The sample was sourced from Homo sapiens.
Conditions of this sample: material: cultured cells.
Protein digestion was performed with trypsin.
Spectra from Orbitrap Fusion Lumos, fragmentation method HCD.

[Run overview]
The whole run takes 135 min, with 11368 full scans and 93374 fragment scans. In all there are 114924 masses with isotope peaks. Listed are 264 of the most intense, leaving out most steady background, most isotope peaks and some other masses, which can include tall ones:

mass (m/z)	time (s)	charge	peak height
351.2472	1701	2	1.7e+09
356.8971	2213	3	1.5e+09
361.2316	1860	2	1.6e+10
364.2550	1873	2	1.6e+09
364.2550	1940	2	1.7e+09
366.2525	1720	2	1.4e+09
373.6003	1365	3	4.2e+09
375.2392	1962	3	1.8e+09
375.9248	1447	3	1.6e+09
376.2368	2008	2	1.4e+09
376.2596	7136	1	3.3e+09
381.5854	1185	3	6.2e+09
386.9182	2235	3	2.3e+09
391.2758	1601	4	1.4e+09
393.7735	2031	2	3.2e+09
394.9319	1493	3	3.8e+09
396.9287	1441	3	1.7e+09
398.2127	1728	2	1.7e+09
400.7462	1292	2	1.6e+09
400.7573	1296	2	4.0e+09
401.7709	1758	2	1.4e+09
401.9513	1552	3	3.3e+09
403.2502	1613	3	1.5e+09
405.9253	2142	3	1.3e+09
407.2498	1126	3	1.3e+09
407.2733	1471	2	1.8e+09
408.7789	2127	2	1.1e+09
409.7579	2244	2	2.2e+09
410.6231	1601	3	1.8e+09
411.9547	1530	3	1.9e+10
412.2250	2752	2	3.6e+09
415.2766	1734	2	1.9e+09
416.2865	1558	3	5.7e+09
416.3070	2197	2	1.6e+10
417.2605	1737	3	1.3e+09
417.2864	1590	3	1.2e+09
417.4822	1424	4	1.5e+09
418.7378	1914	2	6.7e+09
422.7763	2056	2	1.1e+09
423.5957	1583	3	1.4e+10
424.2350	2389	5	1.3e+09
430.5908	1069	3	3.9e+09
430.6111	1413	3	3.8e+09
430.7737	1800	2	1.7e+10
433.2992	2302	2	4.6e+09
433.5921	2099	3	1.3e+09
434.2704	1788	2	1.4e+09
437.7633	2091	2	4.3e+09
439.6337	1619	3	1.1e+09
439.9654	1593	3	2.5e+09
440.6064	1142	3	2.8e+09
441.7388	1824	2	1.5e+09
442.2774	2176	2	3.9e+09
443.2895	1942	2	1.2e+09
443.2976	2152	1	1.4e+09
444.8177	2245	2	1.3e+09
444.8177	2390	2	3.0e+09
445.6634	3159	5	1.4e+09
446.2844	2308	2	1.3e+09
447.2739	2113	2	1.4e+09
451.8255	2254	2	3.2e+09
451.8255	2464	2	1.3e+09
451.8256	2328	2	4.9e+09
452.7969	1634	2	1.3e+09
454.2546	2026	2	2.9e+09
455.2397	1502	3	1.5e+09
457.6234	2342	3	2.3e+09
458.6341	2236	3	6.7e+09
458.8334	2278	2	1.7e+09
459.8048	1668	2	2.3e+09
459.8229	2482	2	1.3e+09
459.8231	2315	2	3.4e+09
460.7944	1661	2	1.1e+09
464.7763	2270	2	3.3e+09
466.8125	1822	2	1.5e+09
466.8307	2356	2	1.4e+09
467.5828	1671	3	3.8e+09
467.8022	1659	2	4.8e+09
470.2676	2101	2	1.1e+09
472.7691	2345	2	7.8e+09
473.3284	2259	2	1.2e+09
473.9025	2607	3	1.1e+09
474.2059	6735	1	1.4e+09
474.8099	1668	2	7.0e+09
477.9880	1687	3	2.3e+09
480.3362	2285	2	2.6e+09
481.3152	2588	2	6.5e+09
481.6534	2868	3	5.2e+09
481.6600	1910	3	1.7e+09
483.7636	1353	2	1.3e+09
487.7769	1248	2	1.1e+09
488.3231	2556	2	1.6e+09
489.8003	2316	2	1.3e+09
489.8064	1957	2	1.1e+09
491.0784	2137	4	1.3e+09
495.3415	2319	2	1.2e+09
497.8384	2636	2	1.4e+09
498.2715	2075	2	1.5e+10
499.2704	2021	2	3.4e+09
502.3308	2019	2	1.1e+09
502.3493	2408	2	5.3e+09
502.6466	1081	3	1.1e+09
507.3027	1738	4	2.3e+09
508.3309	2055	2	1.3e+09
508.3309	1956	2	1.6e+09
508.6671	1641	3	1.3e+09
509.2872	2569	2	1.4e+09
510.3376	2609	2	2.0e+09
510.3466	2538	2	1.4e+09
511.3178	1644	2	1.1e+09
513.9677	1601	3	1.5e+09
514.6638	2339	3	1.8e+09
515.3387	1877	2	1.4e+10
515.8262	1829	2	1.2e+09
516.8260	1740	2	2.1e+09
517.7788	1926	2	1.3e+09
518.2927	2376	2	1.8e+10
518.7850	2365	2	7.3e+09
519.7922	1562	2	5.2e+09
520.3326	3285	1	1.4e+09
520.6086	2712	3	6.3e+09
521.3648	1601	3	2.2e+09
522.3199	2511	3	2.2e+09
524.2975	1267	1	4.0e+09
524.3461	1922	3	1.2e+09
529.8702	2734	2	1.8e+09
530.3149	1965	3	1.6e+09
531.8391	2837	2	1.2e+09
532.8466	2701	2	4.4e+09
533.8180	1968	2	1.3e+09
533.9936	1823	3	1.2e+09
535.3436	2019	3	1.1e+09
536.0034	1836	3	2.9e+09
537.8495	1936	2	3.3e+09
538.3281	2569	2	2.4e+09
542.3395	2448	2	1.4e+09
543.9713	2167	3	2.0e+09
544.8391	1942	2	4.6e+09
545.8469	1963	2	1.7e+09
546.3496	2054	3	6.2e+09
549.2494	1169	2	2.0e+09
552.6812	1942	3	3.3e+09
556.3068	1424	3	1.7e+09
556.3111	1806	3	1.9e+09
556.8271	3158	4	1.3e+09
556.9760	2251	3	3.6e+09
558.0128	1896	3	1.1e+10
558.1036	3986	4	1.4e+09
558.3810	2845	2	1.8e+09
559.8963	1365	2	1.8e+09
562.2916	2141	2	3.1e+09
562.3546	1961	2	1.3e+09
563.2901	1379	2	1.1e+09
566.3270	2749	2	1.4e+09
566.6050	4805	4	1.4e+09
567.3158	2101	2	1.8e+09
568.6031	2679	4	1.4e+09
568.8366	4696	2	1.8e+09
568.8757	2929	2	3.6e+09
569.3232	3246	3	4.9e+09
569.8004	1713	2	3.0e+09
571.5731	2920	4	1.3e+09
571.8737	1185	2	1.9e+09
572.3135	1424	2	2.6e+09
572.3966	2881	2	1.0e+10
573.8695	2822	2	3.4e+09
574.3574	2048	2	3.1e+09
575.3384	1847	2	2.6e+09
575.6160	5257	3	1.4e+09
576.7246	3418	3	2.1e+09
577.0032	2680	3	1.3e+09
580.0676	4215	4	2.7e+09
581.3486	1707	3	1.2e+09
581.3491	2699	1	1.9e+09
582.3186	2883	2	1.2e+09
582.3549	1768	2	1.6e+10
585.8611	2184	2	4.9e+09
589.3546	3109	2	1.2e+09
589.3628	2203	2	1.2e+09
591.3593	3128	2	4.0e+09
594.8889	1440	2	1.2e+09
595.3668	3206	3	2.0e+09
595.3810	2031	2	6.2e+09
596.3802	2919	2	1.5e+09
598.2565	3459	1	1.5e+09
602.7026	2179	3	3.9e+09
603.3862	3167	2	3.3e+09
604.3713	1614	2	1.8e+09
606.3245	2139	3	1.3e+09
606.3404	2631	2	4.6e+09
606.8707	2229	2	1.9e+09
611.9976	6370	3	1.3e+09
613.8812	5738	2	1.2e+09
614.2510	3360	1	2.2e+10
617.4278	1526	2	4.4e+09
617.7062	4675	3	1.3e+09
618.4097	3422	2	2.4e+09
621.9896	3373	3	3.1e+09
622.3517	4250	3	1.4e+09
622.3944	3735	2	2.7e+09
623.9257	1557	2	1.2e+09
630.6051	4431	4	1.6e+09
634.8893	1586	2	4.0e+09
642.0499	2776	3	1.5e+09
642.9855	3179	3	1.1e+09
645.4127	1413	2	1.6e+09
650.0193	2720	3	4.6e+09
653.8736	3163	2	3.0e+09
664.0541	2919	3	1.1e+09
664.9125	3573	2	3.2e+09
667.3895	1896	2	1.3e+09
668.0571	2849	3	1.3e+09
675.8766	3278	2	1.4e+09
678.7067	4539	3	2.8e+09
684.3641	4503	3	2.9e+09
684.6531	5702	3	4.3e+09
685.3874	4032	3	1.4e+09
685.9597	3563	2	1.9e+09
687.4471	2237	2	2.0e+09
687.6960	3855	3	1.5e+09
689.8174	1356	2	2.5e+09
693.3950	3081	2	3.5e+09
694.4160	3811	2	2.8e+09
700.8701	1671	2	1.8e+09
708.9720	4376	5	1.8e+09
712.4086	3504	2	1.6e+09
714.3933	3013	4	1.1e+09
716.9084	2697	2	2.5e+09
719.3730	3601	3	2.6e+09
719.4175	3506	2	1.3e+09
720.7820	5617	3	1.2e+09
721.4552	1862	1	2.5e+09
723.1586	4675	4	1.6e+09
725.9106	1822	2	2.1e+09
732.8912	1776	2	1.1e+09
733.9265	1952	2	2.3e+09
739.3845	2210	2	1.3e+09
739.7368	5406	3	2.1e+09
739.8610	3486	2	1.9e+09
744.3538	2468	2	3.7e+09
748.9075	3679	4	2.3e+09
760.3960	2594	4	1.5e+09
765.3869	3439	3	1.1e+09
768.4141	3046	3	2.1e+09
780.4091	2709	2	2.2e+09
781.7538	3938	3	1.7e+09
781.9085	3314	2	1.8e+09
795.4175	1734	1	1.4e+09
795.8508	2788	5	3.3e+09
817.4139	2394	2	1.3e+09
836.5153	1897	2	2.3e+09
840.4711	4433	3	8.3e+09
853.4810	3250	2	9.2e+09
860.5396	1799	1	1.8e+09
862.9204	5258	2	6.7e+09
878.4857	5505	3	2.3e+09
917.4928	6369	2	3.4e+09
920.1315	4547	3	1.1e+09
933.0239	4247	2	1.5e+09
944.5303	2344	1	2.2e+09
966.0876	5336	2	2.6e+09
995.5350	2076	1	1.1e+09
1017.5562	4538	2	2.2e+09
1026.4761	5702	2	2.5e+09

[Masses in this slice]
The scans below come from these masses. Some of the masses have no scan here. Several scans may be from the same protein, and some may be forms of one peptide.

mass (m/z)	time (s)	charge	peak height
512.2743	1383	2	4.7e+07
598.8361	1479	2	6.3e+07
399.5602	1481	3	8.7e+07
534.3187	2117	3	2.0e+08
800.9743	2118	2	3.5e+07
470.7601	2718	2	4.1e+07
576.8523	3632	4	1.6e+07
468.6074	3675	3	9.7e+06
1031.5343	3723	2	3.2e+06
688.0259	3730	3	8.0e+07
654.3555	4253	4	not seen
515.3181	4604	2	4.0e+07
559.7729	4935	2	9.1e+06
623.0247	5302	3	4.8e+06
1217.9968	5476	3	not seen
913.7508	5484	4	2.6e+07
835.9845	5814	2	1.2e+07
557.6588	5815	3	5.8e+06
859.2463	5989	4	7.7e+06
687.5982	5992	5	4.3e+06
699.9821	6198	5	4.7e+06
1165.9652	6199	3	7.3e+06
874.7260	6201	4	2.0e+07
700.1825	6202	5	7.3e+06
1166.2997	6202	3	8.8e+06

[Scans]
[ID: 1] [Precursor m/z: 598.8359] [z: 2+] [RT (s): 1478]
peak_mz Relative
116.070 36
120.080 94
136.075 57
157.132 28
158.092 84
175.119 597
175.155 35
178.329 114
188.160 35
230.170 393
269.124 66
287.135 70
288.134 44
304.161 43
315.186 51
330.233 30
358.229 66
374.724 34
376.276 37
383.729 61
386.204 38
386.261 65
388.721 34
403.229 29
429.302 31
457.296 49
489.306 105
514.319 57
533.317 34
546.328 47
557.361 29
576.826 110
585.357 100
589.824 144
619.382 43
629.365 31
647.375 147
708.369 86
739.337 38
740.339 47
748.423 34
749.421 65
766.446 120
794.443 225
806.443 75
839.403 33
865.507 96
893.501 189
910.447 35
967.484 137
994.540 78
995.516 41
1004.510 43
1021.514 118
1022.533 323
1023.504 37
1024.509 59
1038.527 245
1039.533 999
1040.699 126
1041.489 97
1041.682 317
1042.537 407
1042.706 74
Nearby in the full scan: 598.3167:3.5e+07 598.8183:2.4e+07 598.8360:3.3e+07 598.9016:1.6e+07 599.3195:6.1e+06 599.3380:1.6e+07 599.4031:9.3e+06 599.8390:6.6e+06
Fragment annotation: [(120.080, "immonium F"), (158.092, "y1-NH3+"), (175.119, "y1+"), (230.170, "whole tag"), (287.135, "y2-NH3+"), (304.161, "y2+"), (315.186, "b4-H2O++"), (386.204, "y3-NH3+"), (388.721, "b5-H2O++"), (403.229, "y3+"), (489.306, "b2+"), (533.317, "y7++"), (546.328, "b3+"), (619.382, "a4+"), (629.365, "b4-H2O+"), (647.375, "b4+"), (708.369, "y6+"), (766.446, "a5+"), (794.443, "b5+")]
Shortlist:
1. MK(+229.16)GTFVER, probability 99%

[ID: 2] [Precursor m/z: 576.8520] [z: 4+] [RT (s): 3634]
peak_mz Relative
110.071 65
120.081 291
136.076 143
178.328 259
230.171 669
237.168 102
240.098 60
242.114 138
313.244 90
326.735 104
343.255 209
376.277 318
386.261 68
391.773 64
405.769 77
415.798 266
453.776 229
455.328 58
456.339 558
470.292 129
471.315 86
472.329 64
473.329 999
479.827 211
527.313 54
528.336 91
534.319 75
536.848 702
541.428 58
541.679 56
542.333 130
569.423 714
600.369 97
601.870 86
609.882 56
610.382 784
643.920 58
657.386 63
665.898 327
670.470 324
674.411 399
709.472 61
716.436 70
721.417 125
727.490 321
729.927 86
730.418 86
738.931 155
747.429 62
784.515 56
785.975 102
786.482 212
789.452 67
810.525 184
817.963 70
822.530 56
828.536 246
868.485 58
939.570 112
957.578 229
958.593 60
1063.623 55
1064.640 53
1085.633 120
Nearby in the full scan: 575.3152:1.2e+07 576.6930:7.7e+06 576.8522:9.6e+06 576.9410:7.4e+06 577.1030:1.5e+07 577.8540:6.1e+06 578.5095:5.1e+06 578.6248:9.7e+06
Fragment annotation: [(120.081, "immonium F"), (230.171, "whole tag"), (237.168, "y2++"), (343.255, "b1+"), (376.277, "y1+"), (415.798, "y3++"), (456.339, "b2+"), (471.315, "y4-NH3++"), (473.329, "y2+"), (479.827, "y4++"), (528.336, "y5-NH3++"), (536.848, "y5++"), (541.428, "a3+"), (569.423, "b3+"), (600.369, "int NQK(+229.16)"), (601.870, "y6-NH3++"), (610.382, "y6++"), (665.898, "y7-NH3++"), (670.470, "b4+"), (674.411, "y7++"), (709.472, "b5-H2O+"), (727.490, "b5+"), (729.927, "y8-H2O++"), (730.418, "y8-NH3++"), (738.931, "y8++"), (789.452, "y9++"), (810.525, "b6-H2O+"), (817.963, "y10++"), (828.536, "b6+"), (868.485, "y11++"), (939.570, "b7-H2O+"), (957.578, "b7+"), (1085.633, "b8+")]
Shortlist:
1. (+229.16)-LLITGTEQFNQK(+229.16)PK(+229.16), probability 99%

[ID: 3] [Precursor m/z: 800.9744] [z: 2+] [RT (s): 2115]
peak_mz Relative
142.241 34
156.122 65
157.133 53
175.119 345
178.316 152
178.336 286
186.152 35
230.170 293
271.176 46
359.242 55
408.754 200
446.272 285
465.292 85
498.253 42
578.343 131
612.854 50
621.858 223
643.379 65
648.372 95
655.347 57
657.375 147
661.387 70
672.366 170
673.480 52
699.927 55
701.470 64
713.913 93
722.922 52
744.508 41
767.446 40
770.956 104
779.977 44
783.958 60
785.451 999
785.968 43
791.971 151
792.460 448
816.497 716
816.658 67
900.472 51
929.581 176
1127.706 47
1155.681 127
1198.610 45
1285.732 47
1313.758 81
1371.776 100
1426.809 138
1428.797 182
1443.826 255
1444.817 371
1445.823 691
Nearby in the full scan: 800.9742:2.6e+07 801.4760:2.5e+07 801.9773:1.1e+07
Fragment annotation: [(175.119, "y1+"), (230.170, "whole tag"), (271.176, "y2-NH3+"), (359.242, "y3+"), (446.272, "y4+"), (498.253, "int PESAL"), (578.343, "b6++"), (612.854, "b7-H2O++"), (621.858, "b7++"), (648.372, "b8-H2O++"), (655.347, "y6-NH3+"), (657.375, "b8++"), (672.366, "y6+"), (673.480, "a2+"), (701.470, "b2+"), (713.913, "b9++"), (767.446, "y7-H2O+"), (785.451, "y7+"), (791.971, "p-H2O++"), (792.460, "p-NH3++"), (816.497, "b3+"), (900.472, "y8+"), (929.581, "b4+"), (1155.681, "b6+")]
Shortlist:
1. (+229.16)-NK(+229.16)DLPESALR, probability 99%

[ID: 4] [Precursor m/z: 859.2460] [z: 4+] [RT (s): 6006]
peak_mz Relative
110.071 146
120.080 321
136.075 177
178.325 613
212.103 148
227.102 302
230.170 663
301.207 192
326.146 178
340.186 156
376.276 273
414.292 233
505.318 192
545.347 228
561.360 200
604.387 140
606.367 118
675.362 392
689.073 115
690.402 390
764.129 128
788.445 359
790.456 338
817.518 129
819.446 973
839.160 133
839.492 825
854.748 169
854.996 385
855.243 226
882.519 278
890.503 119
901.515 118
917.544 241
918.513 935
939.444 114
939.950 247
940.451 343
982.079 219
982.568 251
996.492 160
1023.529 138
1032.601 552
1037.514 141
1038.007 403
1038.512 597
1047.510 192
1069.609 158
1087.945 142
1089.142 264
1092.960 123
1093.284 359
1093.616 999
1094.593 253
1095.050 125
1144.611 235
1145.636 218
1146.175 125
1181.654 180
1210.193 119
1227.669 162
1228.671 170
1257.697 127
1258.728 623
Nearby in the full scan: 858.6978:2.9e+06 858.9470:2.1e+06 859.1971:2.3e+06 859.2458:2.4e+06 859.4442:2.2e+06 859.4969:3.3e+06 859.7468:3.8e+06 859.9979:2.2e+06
Fragment annotation: [(120.080, "immonium F"), (227.102, "int PE"), (230.170, "whole tag"), (301.207, "b1+"), (340.186, "int PEL"), (376.276, "y1+"), (414.292, "b2+"), (505.318, "y2+"), (545.347, "y7+++"), (561.360, "b3+"), (604.387, "y3+"), (690.402, "b4+"), (764.129, "y13+++"), (817.518, "y7++"), (819.446, "b5+"), (839.160, "b16+++"), (839.492, "y15+++"), (854.748, "p-H2O++++"), (854.996, "p-NH3++++"), (855.243, "p-NH3++++ isotope"), (918.513, "b6+"), (982.079, "y10++"), (1032.601, "y11++"), (1089.142, "y12++"), (1144.611, "b8+"), (1257.697, "b9+"), (1258.728, "y15++")]
Shortlist:
1. (+229.16)-ALFEEVPELLTEAEK(+229.16)K(+229.16)EWVEK(+229.16), probability 99%

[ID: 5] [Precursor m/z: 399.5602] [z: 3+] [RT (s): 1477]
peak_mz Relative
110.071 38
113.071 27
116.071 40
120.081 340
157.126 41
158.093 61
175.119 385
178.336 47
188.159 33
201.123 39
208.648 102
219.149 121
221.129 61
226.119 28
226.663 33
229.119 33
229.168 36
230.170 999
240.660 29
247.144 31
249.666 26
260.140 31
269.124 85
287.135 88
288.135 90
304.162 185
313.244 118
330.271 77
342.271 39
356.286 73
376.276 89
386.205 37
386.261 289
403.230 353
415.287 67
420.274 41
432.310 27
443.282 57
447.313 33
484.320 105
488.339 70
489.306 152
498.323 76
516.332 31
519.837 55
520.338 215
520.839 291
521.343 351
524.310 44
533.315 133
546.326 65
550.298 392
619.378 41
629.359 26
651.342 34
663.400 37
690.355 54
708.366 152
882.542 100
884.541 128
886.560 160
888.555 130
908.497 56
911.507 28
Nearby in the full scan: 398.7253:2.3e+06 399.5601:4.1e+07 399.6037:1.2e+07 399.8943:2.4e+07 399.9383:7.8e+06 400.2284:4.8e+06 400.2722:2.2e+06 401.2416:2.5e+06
The same neutral mass as scan 1, at another charge and at about the same time. The peaks in common include scan 1's b2+, b3+, y1+, y2+, y3+, y6+ and y7++.
Fragment annotation: [(120.081, "immonium F"), (158.093, "y1-NH3+"), (175.119, "y1+"), (230.170, "whole tag"), (287.135, "y2-NH3+"), (304.162, "y2+"), (386.205, "y3-NH3+"), (403.230, "y3+"), (489.306, "b2+"), (498.323, "int K(+229.16)GT-H2O"), (516.332, "int K(+229.16)GT"), (524.310, "y7-H2O++"), (533.315, "y7++"), (546.326, "b3+"), (550.298, "y4+"), (629.359, "b4-H2O+"), (651.342, "y5+"), (663.400, "int K(+229.16)GTF"), (690.355, "y6-H2O+"), (708.366, "y6+")]
Shortlist:
1. MK(+229.16)GTFVER, probability 99%

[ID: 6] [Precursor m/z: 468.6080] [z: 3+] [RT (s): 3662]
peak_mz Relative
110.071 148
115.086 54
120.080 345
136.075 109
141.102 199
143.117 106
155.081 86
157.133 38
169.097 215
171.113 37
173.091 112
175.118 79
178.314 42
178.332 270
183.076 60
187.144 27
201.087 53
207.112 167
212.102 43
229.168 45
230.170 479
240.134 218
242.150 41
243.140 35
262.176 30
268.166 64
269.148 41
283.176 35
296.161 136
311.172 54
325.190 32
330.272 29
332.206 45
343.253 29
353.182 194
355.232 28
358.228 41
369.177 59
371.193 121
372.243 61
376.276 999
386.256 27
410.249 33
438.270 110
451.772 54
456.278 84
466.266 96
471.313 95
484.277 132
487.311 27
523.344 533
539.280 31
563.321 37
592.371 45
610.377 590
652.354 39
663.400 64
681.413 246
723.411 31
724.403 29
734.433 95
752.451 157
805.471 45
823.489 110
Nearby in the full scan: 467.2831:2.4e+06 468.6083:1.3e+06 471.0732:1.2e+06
Fragment annotation: [(120.080, "immonium F"), (141.102, "int PA-CO"), (143.117, "int LG-CO"), (169.097, "int PA"), (171.113, "int LG"), (173.091, "a2+"), (183.076, "b2-H2O+"), (201.087, "b2+"), (230.170, "whole tag"), (240.134, "int PAA"), (242.150, "int ALG"), (262.176, "y2++"), (268.166, "int GIP"), (296.161, "b3-H2O+"), (311.172, "int PAAA"), (332.206, "y4-H2O++"), (353.182, "b4-H2O+"), (355.232, "int ALGI"), (371.193, "b4+"), (376.276, "y1+"), (451.772, "y7-H2O++"), (466.266, "b5-H2O+"), (484.277, "b5+"), (523.344, "y2+"), (563.321, "b6-H2O+"), (592.371, "y3-H2O+"), (610.377, "y3+"), (663.400, "y4-H2O+"), (681.413, "y4+"), (752.451, "y5+"), (805.471, "y6-H2O+"), (823.489, "y6+")]
Shortlist:
1. EALGIPAAASFK(+229.16), probability 99%

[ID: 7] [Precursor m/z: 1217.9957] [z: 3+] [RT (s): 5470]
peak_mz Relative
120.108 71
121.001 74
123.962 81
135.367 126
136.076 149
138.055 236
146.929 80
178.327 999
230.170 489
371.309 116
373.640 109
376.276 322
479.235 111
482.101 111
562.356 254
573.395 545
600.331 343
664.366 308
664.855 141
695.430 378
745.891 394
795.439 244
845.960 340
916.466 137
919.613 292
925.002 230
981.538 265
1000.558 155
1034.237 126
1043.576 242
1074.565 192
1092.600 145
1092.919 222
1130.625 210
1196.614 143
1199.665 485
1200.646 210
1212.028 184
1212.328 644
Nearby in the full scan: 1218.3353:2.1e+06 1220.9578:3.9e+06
Fragment annotation: [(136.076, "immonium Y"), (230.170, "whole tag"), (376.276, "y1+"), (562.356, "y2+"), (573.395, "y5++"), (600.331, "b9++"), (664.366, "b10++"), (695.430, "y7++"), (745.891, "b11++"), (795.439, "b12++"), (845.960, "b13++"), (916.466, "b15-NH3++"), (919.613, "y3+"), (925.002, "b15++"), (981.538, "b16++"), (1074.565, "b18++"), (1196.614, "b20++"), (1199.665, "b9+"), (1212.328, "p-NH3+++")]
Shortlist:
1. (+229.16)-RAEISNAIDQYVTGTIGEDEDLIK(+229.16)WK(+229.16), probability 99%

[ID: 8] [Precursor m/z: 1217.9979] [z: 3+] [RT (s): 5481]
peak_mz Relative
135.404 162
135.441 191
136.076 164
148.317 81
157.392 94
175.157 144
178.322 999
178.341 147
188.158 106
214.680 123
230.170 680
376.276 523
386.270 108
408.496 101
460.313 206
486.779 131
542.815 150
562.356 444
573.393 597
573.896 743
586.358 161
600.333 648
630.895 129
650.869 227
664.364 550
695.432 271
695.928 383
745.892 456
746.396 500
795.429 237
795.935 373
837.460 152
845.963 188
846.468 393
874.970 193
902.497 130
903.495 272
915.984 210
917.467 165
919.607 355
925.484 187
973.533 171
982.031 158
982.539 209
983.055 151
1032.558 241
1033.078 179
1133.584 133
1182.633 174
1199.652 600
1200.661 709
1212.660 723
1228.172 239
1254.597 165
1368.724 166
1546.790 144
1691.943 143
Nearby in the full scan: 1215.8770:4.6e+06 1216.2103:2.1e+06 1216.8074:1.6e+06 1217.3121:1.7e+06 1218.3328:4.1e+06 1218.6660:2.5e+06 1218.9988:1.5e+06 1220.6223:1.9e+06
Same precursor as scan 7 and at about the same time. The peaks in common include that scan's b11++, b12++, b13++, y1+, y2+, y3+, y5++ and y7++.
Fragment annotation: [(136.076, "immonium Y"), (230.170, "whole tag"), (376.276, "y1+"), (386.270, "b1+"), (460.313, "y3++"), (542.815, "b8++"), (562.356, "y2+"), (573.393, "y5++"), (573.896, "y5++ isotope"), (586.358, "b3+"), (600.333, "b9++"), (630.895, "y6++"), (664.364, "b10++"), (695.432, "y7++"), (695.928, "y7++ isotope"), (745.892, "b11++"), (746.396, "b11++ isotope"), (795.429, "b12++"), (795.935, "b12++ isotope"), (837.460, "y10-NH3++"), (845.963, "b13++"), (915.984, "b15-H2O++"), (919.607, "y3+"), (1182.633, "b9-NH3+"), (1199.652, "b9+"), (1200.661, "b9+ isotope")]
Shortlist:
1. (+229.16)-RAEISNAIDQYVTGTIGEDEDLIK(+229.16)WK(+229.16), probability 99%

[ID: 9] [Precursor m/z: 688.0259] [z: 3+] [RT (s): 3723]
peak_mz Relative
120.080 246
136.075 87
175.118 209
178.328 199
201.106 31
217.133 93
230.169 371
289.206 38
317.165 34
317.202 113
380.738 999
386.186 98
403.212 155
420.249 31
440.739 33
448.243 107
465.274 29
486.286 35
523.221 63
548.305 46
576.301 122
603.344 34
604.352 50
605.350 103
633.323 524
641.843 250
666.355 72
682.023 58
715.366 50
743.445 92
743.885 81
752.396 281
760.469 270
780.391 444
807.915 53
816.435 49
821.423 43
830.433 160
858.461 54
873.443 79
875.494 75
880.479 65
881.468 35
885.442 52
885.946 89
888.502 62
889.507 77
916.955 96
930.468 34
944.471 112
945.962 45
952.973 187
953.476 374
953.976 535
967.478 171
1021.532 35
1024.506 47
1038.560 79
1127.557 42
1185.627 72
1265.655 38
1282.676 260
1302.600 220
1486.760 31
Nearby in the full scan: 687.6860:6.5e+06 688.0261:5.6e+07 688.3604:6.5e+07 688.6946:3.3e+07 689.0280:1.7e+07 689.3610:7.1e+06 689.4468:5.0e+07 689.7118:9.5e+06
Fragment annotation: [(120.080, "immonium F"), (136.075, "immonium Y"), (175.118, "y1+"), (230.169, "whole tag"), (289.206, "a1+"), (317.202, "b1+"), (380.738, "y4++"), (386.186, "y3-NH3+"), (403.212, "y3+"), (420.249, "a2+"), (448.243, "b2+"), (523.221, "int PFYD"), (548.305, "a3+"), (576.301, "b3+"), (633.323, "b4+"), (641.843, "y8++"), (682.023, "p-H2O+++"), (743.445, "y4-NH3+"), (743.885, "y10++"), (752.396, "a5+"), (760.469, "y4+"), (780.391, "b5+"), (807.915, "y11++"), (821.423, "b10-H2O++"), (830.433, "b10++"), (858.461, "y5-NH3+"), (873.443, "y12++"), (875.494, "y5+"), (880.479, "int PFYDK(+229.16)"), (944.471, "b12++"), (1021.532, "y6-NH3+"), (1024.506, "b7+"), (1038.560, "y6+"), (1185.627, "y7+"), (1265.655, "y8-NH3+"), (1282.676, "y8+"), (1302.600, "b9+"), (1486.760, "y10+")]
Shortlist:
1. (+229.16)-SMQGFPFYDK(+229.16)PMR, probability 99%

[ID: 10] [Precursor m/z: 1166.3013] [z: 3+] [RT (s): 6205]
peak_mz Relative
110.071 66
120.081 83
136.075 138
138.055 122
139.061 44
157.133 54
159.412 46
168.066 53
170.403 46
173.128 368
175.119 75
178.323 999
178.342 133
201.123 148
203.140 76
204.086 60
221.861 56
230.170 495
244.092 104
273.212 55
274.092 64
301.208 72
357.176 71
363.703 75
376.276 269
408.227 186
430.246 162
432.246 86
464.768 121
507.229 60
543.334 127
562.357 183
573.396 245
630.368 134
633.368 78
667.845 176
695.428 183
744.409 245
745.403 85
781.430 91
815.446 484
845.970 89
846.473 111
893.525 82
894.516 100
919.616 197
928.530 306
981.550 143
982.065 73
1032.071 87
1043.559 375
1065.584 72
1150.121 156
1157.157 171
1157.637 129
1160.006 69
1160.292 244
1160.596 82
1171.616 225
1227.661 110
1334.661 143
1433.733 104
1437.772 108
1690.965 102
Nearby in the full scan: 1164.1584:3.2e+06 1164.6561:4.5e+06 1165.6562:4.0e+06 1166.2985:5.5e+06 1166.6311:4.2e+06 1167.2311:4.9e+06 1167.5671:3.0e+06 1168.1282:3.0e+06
Fragment annotation: [(136.075, "immonium Y"), (173.128, "int IS-CO"), (201.123, "int IS"), (230.170, "whole tag"), (244.092, "int DQ"), (273.212, "a1+"), (301.208, "b1+"), (357.176, "int IDQ"), (376.276, "y1+"), (430.246, "b2+"), (543.334, "b3+"), (562.357, "y2+"), (573.396, "y5++"), (630.368, "b4+"), (695.428, "y7++"), (744.409, "b5+"), (815.446, "b6+"), (845.970, "y10++"), (846.473, "y10++ isotope"), (893.525, "y11-H2O++"), (919.616, "y3+"), (928.530, "b7+"), (981.550, "y13++"), (1032.071, "y14++"), (1043.559, "b8+"), (1160.292, "p-NH3+++"), (1171.616, "b9+"), (1334.661, "b10+"), (1433.733, "b11+"), (1690.965, "y10+")]
Shortlist:
1. (+229.16)-AEISNAIDQYVTGTIGEDEDLIK(+229.16)WK(+229.16) at M+1, probability 99%

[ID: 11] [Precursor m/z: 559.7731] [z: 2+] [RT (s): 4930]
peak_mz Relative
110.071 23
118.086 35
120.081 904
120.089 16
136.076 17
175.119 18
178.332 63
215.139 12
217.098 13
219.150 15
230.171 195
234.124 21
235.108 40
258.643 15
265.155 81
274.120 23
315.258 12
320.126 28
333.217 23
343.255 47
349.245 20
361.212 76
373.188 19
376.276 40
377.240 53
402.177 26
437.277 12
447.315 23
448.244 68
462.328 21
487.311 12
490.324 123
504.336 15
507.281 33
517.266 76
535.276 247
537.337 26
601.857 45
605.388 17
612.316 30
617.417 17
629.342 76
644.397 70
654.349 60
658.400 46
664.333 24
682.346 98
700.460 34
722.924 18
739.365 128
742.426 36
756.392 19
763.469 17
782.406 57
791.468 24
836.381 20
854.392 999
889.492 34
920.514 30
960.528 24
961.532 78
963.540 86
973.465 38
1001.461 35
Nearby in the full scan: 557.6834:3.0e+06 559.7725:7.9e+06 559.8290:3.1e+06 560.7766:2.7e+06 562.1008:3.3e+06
Fragment annotation: [(118.086, "y1+"), (120.081, "immonium F"), (217.098, "int SF-H2O"), (230.171, "whole tag"), (235.108, "int SF"), (265.155, "y2+"), (320.126, "int FGD"), (333.217, "a1+"), (361.212, "b1+"), (448.244, "b2+"), (507.281, "a3+"), (517.266, "b3-H2O+"), (535.276, "b3+"), (654.349, "a4+"), (664.333, "b4-H2O+"), (682.346, "b4+"), (739.365, "b5+"), (836.381, "b6-H2O+"), (854.392, "b6+"), (973.465, "a7+"), (1001.461, "b7+")]
Shortlist:
1. (+229.16)-MSSFGDFV, probability 99%

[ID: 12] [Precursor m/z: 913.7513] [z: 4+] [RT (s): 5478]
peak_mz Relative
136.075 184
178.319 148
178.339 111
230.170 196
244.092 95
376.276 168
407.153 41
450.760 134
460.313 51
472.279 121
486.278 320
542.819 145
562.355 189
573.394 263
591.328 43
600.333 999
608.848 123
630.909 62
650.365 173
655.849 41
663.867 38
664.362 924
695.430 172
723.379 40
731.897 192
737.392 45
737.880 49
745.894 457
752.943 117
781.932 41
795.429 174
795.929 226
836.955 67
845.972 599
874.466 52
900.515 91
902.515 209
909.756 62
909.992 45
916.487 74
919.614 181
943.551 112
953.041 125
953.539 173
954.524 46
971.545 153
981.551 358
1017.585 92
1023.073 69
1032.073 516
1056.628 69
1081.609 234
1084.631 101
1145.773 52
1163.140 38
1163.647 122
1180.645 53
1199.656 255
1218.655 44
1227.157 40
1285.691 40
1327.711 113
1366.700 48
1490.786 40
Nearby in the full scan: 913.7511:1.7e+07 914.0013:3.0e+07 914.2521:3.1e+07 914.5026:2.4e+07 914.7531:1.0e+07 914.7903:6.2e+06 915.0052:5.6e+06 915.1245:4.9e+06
The same neutral mass as scan 8, in a different charge state and at about the same time. Recurring here: that scan's b12++, y1+, y2+, y3+, y3++, y5++, y6++ and y7++.
Fragment annotation: [(136.075, "immonium Y"), (230.170, "whole tag"), (244.092, "int DQ"), (376.276, "y1+"), (407.153, "int DQY"), (450.760, "b6++"), (460.313, "y3++"), (486.278, "b7++"), (542.819, "b8++"), (562.355, "y2+"), (573.394, "y5++"), (591.328, "b9-H2O++"), (600.333, "b9++"), (630.909, "y6++"), (655.849, "b10-NH3++"), (664.362, "b10++"), (695.430, "y7++"), (745.894, "b11++"), (752.943, "y8++"), (795.429, "b12++"), (795.929, "b12++ isotope"), (836.955, "b13-H2O++"), (845.972, "y10++"), (874.466, "b14++"), (900.515, "b6+"), (902.515, "y11++"), (919.614, "y3+"), (943.551, "a7+"), (953.041, "y12++"), (953.539, "b7-H2O+"), (954.524, "b7-NH3+"), (971.545, "b7+"), (981.551, "y13++"), (1023.073, "y14-H2O++"), (1032.073, "y14++"), (1081.609, "y15++"), (1084.631, "b8+"), (1145.773, "y5+"), (1163.140, "y16++"), (1199.656, "b9+"), (1218.655, "y17-NH3++"), (1327.711, "b10+"), (1490.786, "b11+")]
Shortlist:
1. (+229.16)-RAEISNAIDQYVTGTIGEDEDLIK(+229.16)WK(+229.16), probability 99%

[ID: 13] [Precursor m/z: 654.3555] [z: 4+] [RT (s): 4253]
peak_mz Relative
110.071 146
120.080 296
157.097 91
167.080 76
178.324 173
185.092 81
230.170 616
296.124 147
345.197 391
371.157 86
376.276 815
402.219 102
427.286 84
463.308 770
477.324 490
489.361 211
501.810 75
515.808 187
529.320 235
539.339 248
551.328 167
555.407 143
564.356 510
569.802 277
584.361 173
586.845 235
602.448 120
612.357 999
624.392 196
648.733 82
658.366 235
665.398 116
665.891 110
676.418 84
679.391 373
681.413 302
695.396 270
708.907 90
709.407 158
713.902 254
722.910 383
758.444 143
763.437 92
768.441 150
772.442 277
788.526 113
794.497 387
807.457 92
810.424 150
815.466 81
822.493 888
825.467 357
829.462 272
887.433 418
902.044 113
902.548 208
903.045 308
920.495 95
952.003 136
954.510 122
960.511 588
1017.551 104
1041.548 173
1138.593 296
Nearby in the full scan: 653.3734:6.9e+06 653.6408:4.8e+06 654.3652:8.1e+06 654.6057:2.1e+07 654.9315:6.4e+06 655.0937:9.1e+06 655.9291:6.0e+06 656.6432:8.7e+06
Fragment annotation: [(120.080, "immonium F"), (230.170, "whole tag"), (376.276, "y1+"), (463.308, "y2+"), (529.320, "b3+"), (564.356, "y3+"), (658.366, "b4+"), (679.391, "b8++"), (695.396, "y4+"), (713.902, "b9-H2O++"), (722.910, "b9++"), (763.437, "b10-H2O++"), (772.442, "b10++"), (810.424, "y5+"), (829.462, "b11++"), (887.433, "b6+"), (952.003, "b13-NH3++"), (960.511, "b13++")]
Shortlist:
1. (+229.16)-EGLENDLK(+229.16)SVNFDMTSK(+229.16), probability 99%

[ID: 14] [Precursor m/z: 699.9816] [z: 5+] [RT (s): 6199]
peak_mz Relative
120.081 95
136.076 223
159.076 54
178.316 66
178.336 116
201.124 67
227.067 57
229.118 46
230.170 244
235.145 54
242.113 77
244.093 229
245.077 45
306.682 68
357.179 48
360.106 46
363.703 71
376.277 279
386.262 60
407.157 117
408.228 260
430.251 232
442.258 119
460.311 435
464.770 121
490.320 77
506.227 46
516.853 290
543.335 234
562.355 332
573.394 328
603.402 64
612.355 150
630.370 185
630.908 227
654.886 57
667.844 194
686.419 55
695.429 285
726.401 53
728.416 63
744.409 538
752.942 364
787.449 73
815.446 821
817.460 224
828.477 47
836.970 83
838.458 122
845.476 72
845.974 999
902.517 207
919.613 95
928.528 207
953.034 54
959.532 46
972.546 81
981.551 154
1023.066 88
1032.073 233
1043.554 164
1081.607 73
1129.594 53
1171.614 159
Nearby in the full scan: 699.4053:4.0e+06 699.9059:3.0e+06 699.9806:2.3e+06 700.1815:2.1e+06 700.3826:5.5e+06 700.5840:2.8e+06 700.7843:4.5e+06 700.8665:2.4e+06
Compared with scan 7, this peptide measures about 156.09 Da lighter. The peaks in common include that scan's y1+, y2+, y3+, y5++ and y7++. Shifted by that mass: scan 7's b9+ to 1043.554 (b8+ here).
Fragment annotation: [(136.076, "immonium Y"), (159.076, "int TG"), (201.124, "int IS"), (227.067, "int ED-H2O"), (229.118, "int ID"), (230.170, "whole tag"), (244.093, "int DQ"), (245.077, "int ED"), (357.179, "int IDQ"), (360.106, "int DED"), (376.277, "y1+"), (407.157, "int DQY"), (430.251, "b2+"), (460.311, "y3++"), (506.227, "int DQYV"), (516.853, "y4++"), (543.335, "b3+"), (562.355, "y2+"), (573.394, "y5++"), (612.355, "b4-H2O+"), (630.370, "b4+"), (630.908, "y6++"), (686.419, "y7-H2O++"), (695.429, "y7++"), (726.401, "b5-H2O+"), (744.409, "b5+"), (752.942, "y8++"), (787.449, "a6+"), (815.446, "b6+"), (817.460, "y9++"), (836.970, "y10-H2O++"), (845.974, "y10++"), (902.517, "y11++"), (919.613, "y3+"), (928.528, "b7+"), (953.034, "y12++"), (972.546, "y13-H2O++"), (981.551, "y13++"), (1023.066, "y14-H2O++"), (1032.073, "y14++"), (1043.554, "b8+"), (1081.607, "y15++"), (1171.614, "b9+")]
Shortlist:
1. (+229.16)-AEISNAIDQYVTGTIGEDEDLIK(+229.16)WK(+229.16), probability 99%

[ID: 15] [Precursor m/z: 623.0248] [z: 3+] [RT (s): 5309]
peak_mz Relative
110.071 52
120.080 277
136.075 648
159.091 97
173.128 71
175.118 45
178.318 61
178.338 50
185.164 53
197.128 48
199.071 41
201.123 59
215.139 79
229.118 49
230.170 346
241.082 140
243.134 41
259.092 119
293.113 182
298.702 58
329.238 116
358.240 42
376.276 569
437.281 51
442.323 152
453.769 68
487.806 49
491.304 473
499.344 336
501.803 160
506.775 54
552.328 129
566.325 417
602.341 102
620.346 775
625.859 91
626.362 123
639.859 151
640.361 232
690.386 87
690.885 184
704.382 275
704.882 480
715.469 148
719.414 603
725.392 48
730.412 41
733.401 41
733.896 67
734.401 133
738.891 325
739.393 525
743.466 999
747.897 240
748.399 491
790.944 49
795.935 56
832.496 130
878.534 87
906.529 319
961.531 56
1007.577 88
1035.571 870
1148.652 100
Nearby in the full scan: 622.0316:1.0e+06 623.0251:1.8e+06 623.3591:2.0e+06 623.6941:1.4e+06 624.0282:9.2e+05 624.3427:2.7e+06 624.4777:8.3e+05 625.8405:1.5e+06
Fragment annotation: [(120.080, "immonium F"), (136.075, "immonium Y"), (201.123, "int VE-CO"), (215.139, "int EI-CO"), (229.118, "int VE"), (230.170, "whole tag"), (243.134, "int EI"), (293.113, "int YE"), (329.238, "b1+"), (376.276, "y1+"), (442.323, "b2+"), (491.304, "y2+"), (499.344, "b3+"), (602.341, "y3-H2O+"), (620.346, "y3+"), (715.469, "a5+"), (719.414, "y4+"), (743.466, "b5+"), (832.496, "y5+"), (878.534, "a6+"), (906.529, "b6+"), (1007.577, "a7+"), (1035.571, "b7+"), (1148.652, "b8+")]
Shortlist:
1. (+229.16)-VIGPFYEIVEDK(+229.16), probability 99%

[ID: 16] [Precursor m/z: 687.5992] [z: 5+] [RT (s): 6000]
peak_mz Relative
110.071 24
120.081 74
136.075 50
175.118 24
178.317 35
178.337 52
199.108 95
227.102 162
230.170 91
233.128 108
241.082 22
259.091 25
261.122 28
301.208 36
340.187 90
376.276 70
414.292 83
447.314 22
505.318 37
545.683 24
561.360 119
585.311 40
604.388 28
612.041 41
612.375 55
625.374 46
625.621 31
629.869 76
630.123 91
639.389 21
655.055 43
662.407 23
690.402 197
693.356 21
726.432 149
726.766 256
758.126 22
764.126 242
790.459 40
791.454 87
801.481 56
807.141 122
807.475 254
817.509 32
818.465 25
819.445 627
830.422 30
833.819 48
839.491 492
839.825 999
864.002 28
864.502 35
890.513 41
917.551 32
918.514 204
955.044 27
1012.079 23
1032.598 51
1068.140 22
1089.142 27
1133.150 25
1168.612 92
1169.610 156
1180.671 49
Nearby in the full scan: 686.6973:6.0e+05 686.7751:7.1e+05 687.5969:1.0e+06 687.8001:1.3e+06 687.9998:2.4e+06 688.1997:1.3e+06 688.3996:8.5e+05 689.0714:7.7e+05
The same neutral mass as scan 4, at another charge and at about the same time. Recurring here: that scan's y1+, y2+, y3+, y7++, y11++, y12++, y13+++ and y15+++.
Fragment annotation: [(120.081, "immonium F"), (199.108, "int PE-CO"), (227.102, "int PE"), (230.170, "whole tag"), (241.082, "int EE-H2O"), (259.091, "int EE"), (301.208, "b1+"), (340.187, "int PEL"), (376.276, "y1+"), (414.292, "b2+"), (505.318, "y2+"), (561.360, "b3+"), (604.388, "y3+"), (612.041, "y9+++"), (612.375, "y9+++ isotope"), (655.055, "y10+++"), (662.407, "a4+"), (690.402, "b4+"), (726.432, "y12+++"), (726.766, "y12+++ isotope"), (764.126, "y13+++"), (791.454, "a5+"), (807.141, "y14+++"), (807.475, "y14+++ isotope"), (817.509, "y7++"), (819.445, "b5+"), (839.491, "y15+++"), (839.825, "y15+++ isotope"), (890.513, "a6+"), (917.551, "y9++"), (918.514, "b6+"), (1032.598, "y11++"), (1089.142, "y12++")]
Shortlist:
1. (+229.16)-ALFEEVPELLTEAEK(+229.16)K(+229.16)EWVEK(+229.16), probability 99%

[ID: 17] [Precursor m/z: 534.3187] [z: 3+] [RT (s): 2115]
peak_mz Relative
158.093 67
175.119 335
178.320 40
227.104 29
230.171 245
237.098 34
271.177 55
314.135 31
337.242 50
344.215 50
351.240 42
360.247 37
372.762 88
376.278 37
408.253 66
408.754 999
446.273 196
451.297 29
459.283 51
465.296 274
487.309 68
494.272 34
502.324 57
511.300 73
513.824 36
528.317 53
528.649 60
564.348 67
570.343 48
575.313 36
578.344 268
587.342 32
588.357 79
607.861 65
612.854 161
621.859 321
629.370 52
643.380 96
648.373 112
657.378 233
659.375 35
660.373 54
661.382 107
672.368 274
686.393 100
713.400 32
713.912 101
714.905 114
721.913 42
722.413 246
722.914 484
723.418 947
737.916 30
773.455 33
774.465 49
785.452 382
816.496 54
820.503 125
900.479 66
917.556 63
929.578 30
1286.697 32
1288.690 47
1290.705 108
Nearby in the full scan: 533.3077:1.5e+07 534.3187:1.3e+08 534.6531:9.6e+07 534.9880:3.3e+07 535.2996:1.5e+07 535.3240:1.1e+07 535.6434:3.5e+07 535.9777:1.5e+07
The same neutral mass as scan 3, in a different charge state and at about the same time. The peaks in common include scan 3's b6++, b7++, b8++, y1+, y4+, y6+, y7+ and y8+.
Fragment annotation: [(158.093, "y1-NH3+"), (175.119, "y1+"), (227.104, "int PE"), (230.171, "whole tag"), (271.177, "y2-NH3+"), (314.135, "int PES"), (344.215, "b1+"), (351.240, "b2++"), (408.754, "b3++"), (446.273, "y4+"), (465.296, "b4++"), (513.824, "b5++"), (528.317, "p-H2O+++"), (528.649, "p-NH3+++"), (575.313, "y5+"), (578.344, "b6++"), (612.854, "b7-H2O++"), (621.859, "b7++"), (629.370, "y9++"), (648.373, "b8-H2O++"), (657.378, "b8++"), (672.368, "y6+"), (785.452, "y7+"), (816.496, "b3+"), (900.479, "y8+"), (929.578, "b4+")]
Shortlist:
1. (+229.16)-NK(+229.16)DLPESALR, probability 99%

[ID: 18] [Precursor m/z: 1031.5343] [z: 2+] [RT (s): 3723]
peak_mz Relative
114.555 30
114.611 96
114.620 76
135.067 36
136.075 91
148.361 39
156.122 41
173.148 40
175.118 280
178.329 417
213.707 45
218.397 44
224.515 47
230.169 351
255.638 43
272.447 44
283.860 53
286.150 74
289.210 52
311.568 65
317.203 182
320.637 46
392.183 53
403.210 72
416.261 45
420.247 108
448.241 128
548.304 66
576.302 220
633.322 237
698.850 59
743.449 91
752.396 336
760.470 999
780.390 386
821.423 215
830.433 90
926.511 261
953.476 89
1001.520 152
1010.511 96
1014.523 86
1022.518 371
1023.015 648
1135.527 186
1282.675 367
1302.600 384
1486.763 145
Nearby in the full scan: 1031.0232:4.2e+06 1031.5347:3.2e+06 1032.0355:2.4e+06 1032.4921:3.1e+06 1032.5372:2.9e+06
The same neutral mass as scan 9, in a different charge state and at about the same time. Shared peaks include that scan's b5+, b9+, b10++, y1+, y3+, y4+, y8+ and y10+.
Fragment annotation: [(136.075, "immonium Y"), (175.118, "y1+"), (230.169, "whole tag"), (289.210, "a1+"), (317.203, "b1+"), (403.210, "y3+"), (420.247, "a2+"), (448.241, "b2+"), (548.304, "a3+"), (576.302, "b3+"), (633.322, "b4+"), (743.449, "y4-NH3+"), (752.396, "a5+"), (760.470, "y4+"), (780.390, "b5+"), (821.423, "b10-H2O++"), (830.433, "b10++"), (1022.518, "p-H2O++"), (1023.015, "p-NH3++"), (1282.675, "y8+"), (1302.600, "b9+"), (1486.763, "y10+")]
Shortlist:
1. (+229.16)-SMQGFPFYDK(+229.16)PMR, probability 99%

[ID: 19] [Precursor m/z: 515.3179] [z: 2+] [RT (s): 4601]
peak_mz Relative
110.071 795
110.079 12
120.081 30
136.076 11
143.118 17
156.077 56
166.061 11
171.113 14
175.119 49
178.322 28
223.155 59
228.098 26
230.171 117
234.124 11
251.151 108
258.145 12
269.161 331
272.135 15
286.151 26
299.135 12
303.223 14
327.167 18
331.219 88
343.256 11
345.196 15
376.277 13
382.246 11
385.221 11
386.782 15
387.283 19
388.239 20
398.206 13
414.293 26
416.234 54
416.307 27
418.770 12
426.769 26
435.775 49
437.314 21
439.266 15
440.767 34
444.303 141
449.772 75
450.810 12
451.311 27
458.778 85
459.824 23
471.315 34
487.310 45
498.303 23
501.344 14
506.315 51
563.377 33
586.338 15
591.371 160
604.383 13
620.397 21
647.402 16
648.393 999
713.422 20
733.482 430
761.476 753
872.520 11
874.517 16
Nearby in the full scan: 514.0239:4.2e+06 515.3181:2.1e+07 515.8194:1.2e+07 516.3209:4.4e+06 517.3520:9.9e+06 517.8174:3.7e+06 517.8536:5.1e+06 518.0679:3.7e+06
Fragment annotation: [(110.071, "immonium H"), (120.081, "immonium F"), (143.118, "int GL-CO"), (171.113, "int GL"), (230.171, "whole tag"), (251.151, "y2-H2O+"), (269.161, "y2+"), (303.223, "a1+"), (331.219, "b1+"), (382.246, "y3+"), (416.307, "a2+"), (439.266, "y4+"), (440.767, "b6-H2O++"), (444.303, "b2+"), (449.772, "b6++"), (506.315, "p-H2O++"), (563.377, "a3+"), (586.338, "y5+"), (591.371, "b3+"), (620.397, "a4+"), (648.393, "b4+"), (733.482, "a5+"), (761.476, "b5+")]
Shortlist:
1. (+229.16)-TLFGLHL, probability 99%

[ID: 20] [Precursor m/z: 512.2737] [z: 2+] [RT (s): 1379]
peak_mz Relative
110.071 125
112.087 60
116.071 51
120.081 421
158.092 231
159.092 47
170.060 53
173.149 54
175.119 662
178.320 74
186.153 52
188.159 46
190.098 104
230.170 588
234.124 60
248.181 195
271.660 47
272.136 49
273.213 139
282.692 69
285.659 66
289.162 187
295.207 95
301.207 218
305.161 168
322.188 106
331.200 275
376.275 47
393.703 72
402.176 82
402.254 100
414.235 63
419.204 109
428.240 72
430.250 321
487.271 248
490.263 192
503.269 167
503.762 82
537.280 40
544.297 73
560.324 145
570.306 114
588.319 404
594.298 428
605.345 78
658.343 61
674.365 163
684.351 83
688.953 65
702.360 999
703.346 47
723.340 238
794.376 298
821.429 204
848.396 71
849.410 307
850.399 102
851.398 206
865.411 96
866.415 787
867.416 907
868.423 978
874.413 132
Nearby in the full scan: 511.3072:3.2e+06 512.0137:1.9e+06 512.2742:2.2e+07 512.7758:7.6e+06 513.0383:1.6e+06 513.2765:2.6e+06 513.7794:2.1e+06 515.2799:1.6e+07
Fragment annotation: [(112.087, "immonium R-NH3"), (120.081, "immonium F"), (158.092, "y1-NH3+"), (175.119, "y1+"), (230.170, "whole tag"), (273.213, "a1+"), (301.207, "b1+"), (305.161, "y2-NH3+"), (322.188, "y2+"), (402.254, "a2+"), (419.204, "y3-NH3+"), (430.250, "b2+"), (487.271, "b3+"), (503.269, "p-H2O++"), (503.762, "p-NH3++"), (537.280, "y4+"), (560.324, "a4+"), (570.306, "b4-H2O+"), (588.319, "b4+"), (594.298, "y5+"), (674.365, "a5+"), (684.351, "b5-H2O+"), (702.360, "b5+"), (723.340, "y6+")]
Shortlist:
1. (+229.16)-AEGTNFR, probability 99%

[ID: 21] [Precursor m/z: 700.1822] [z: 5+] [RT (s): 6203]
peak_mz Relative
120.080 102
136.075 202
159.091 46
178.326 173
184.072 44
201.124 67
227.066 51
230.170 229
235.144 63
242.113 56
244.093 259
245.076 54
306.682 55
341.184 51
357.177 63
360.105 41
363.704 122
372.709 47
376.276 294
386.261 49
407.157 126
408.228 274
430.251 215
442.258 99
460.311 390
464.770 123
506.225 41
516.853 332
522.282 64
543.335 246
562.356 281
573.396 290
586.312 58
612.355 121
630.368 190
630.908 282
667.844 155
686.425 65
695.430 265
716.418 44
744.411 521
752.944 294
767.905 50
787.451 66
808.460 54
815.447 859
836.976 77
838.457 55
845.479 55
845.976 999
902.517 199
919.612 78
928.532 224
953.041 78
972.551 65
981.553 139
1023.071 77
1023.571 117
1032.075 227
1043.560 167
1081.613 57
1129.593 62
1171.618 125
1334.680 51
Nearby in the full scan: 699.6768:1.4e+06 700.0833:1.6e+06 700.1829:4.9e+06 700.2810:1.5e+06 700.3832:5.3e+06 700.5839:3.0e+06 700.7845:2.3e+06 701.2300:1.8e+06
Fragment annotation: [(136.075, "immonium Y"), (159.091, "immonium W"), (201.124, "int IS"), (227.066, "int ED-H2O"), (230.170, "whole tag"), (244.093, "int DQ"), (245.076, "int ED"), (357.177, "int IDQ"), (360.105, "int DED"), (376.276, "y1+"), (407.157, "int DQY"), (430.251, "b2+"), (460.311, "y3++"), (506.225, "int DQYV"), (516.853, "y4++"), (543.335, "b3+"), (562.356, "y2+"), (573.396, "y5++"), (612.355, "b4-H2O+"), (630.368, "b4+"), (630.908, "y6++"), (686.425, "y7-H2O++"), (695.430, "y7++"), (716.418, "a5+"), (744.411, "b5+"), (752.944, "y8++"), (787.451, "a6+"), (808.460, "y9-H2O++"), (815.447, "b6+"), (836.976, "y10-H2O++"), (845.976, "y10++"), (902.517, "y11++"), (919.612, "y3+"), (928.532, "b7+"), (953.041, "y12++"), (972.551, "y13-H2O++"), (981.553, "y13++"), (1023.071, "y14-H2O++"), (1023.571, "y14-NH3++"), (1032.075, "y14++"), (1043.560, "b8+"), (1081.613, "y15++"), (1171.618, "b9+"), (1334.680, "b10+")]
Shortlist:
1. (+229.16)-AEISNAIDQYVTGTIGEDEDLIK(+229.16)WK(+229.16) at M+1, probability 99%

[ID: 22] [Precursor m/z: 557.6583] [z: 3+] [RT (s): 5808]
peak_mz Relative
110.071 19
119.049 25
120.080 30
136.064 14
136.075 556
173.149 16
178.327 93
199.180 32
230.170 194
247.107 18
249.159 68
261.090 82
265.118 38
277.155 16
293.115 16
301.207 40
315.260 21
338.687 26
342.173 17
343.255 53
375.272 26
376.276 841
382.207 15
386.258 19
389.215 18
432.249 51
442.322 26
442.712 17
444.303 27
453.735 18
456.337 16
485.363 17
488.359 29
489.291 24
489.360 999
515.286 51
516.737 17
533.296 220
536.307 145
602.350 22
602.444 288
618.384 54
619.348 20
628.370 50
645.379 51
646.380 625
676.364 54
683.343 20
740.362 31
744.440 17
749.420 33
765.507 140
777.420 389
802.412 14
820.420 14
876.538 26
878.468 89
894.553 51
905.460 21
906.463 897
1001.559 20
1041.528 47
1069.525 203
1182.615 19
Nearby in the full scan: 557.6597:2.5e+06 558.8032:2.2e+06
Fragment annotation: [(136.075, "immonium Y"), (230.170, "whole tag"), (249.159, "int YL-CO"), (261.090, "int ME"), (265.118, "int EY-CO"), (277.155, "int YL"), (293.115, "int EY"), (301.207, "b1+"), (376.276, "y1+"), (432.249, "b2+"), (489.360, "y2+"), (515.286, "b3-H2O+"), (533.296, "b3+"), (602.444, "y3+"), (618.384, "a4+"), (628.370, "b4-H2O+"), (646.380, "b4+"), (749.420, "a5+"), (765.507, "y4+"), (777.420, "b5+"), (876.538, "y5-H2O+"), (878.468, "a6+"), (894.553, "y5+"), (906.463, "b6+"), (1041.528, "a7+"), (1069.525, "b7+"), (1182.615, "b8+")]
Shortlist:
1. (+229.16)-AMTLMEYLIK(+229.16), probability 99%

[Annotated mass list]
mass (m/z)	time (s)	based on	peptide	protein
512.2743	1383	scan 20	(+229.16)-AEGTNFR	PDCD6IP
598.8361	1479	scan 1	MK(+229.16)GTFVER	SNRPA
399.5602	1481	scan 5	MK(+229.16)GTFVER	SNRPA
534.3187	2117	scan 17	(+229.16)-NK(+229.16)DLPESALR	ATIC
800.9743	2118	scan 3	(+229.16)-NK(+229.16)DLPESALR	ATIC
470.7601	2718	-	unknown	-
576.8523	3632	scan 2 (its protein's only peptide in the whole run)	(+229.16)-LLITGTEQFNQK(+229.16)PK(+229.16)	GBF1 (rests on one peptide)
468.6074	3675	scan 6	EALGIPAAASFK(+229.16)	ATIC
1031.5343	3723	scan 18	(+229.16)-SMQGFPFYDK(+229.16)PMR	SNRPA
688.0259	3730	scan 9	(+229.16)-SMQGFPFYDK(+229.16)PMR	SNRPA
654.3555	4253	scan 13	(+229.16)-EGLENDLK(+229.16)SVNFDMTSK(+229.16)	PDCD6IP
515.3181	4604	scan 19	(+229.16)-TLFGLHL	ATIC
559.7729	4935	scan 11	(+229.16)-MSSFGDFV	ATIC
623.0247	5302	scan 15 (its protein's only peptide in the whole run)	(+229.16)-VIGPFYEIVEDK(+229.16)	ACBD5 (rests on one peptide)
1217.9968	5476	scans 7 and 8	(+229.16)-RAEISNAIDQYVTGTIGEDEDLIK(+229.16)WK(+229.16)	ATIC
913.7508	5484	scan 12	(+229.16)-RAEISNAIDQYVTGTIGEDEDLIK(+229.16)WK(+229.16)	ATIC
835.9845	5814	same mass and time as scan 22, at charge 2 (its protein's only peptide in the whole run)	(+229.16)-AMTLMEYLIK(+229.16)	EPN1 (rests on one peptide)
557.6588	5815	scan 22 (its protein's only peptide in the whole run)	(+229.16)-AMTLMEYLIK(+229.16)	EPN1 (rests on one peptide)
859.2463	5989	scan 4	(+229.16)-ALFEEVPELLTEAEK(+229.16)K(+229.16)EWVEK(+229.16)	ATIC
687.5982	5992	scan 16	(+229.16)-ALFEEVPELLTEAEK(+229.16)K(+229.16)EWVEK(+229.16)	ATIC
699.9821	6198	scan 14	(+229.16)-AEISNAIDQYVTGTIGEDEDLIK(+229.16)WK(+229.16)	ATIC
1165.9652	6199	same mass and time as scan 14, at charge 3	(+229.16)-AEISNAIDQYVTGTIGEDEDLIK(+229.16)WK(+229.16)	ATIC
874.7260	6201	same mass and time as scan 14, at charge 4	(+229.16)-AEISNAIDQYVTGTIGEDEDLIK(+229.16)WK(+229.16)	ATIC
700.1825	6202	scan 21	(+229.16)-AEISNAIDQYVTGTIGEDEDLIK(+229.16)WK(+229.16) at M+1	ATIC
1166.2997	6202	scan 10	(+229.16)-AEISNAIDQYVTGTIGEDEDLIK(+229.16)WK(+229.16) at M+1	ATIC

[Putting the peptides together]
- Scans 1, 5, 9 and 18: 2 peptides of U1 small nuclear ribonucleoprotein A (SNRPA, P09012). These scans cover residues 71-83 and 97-104 of its 282 residues.
- Scans 3, 4, 6, 7, 8, 10, 11, 12, 14, 16, 17, 19 and 21: 7 peptides of Bifunctional purine biosynthesis protein ATIC (ATIC, P31939). These scans cover residues 255-266, 312-319, 380-386, 407-416 and 484-530 of its 592 residues.
- Scans 13 and 20: 2 peptides of Programmed cell death 6-interacting protein (PDCD6IP, Q8WUM4). These scans cover residues 490-496 and 567-583 of its 868 residues.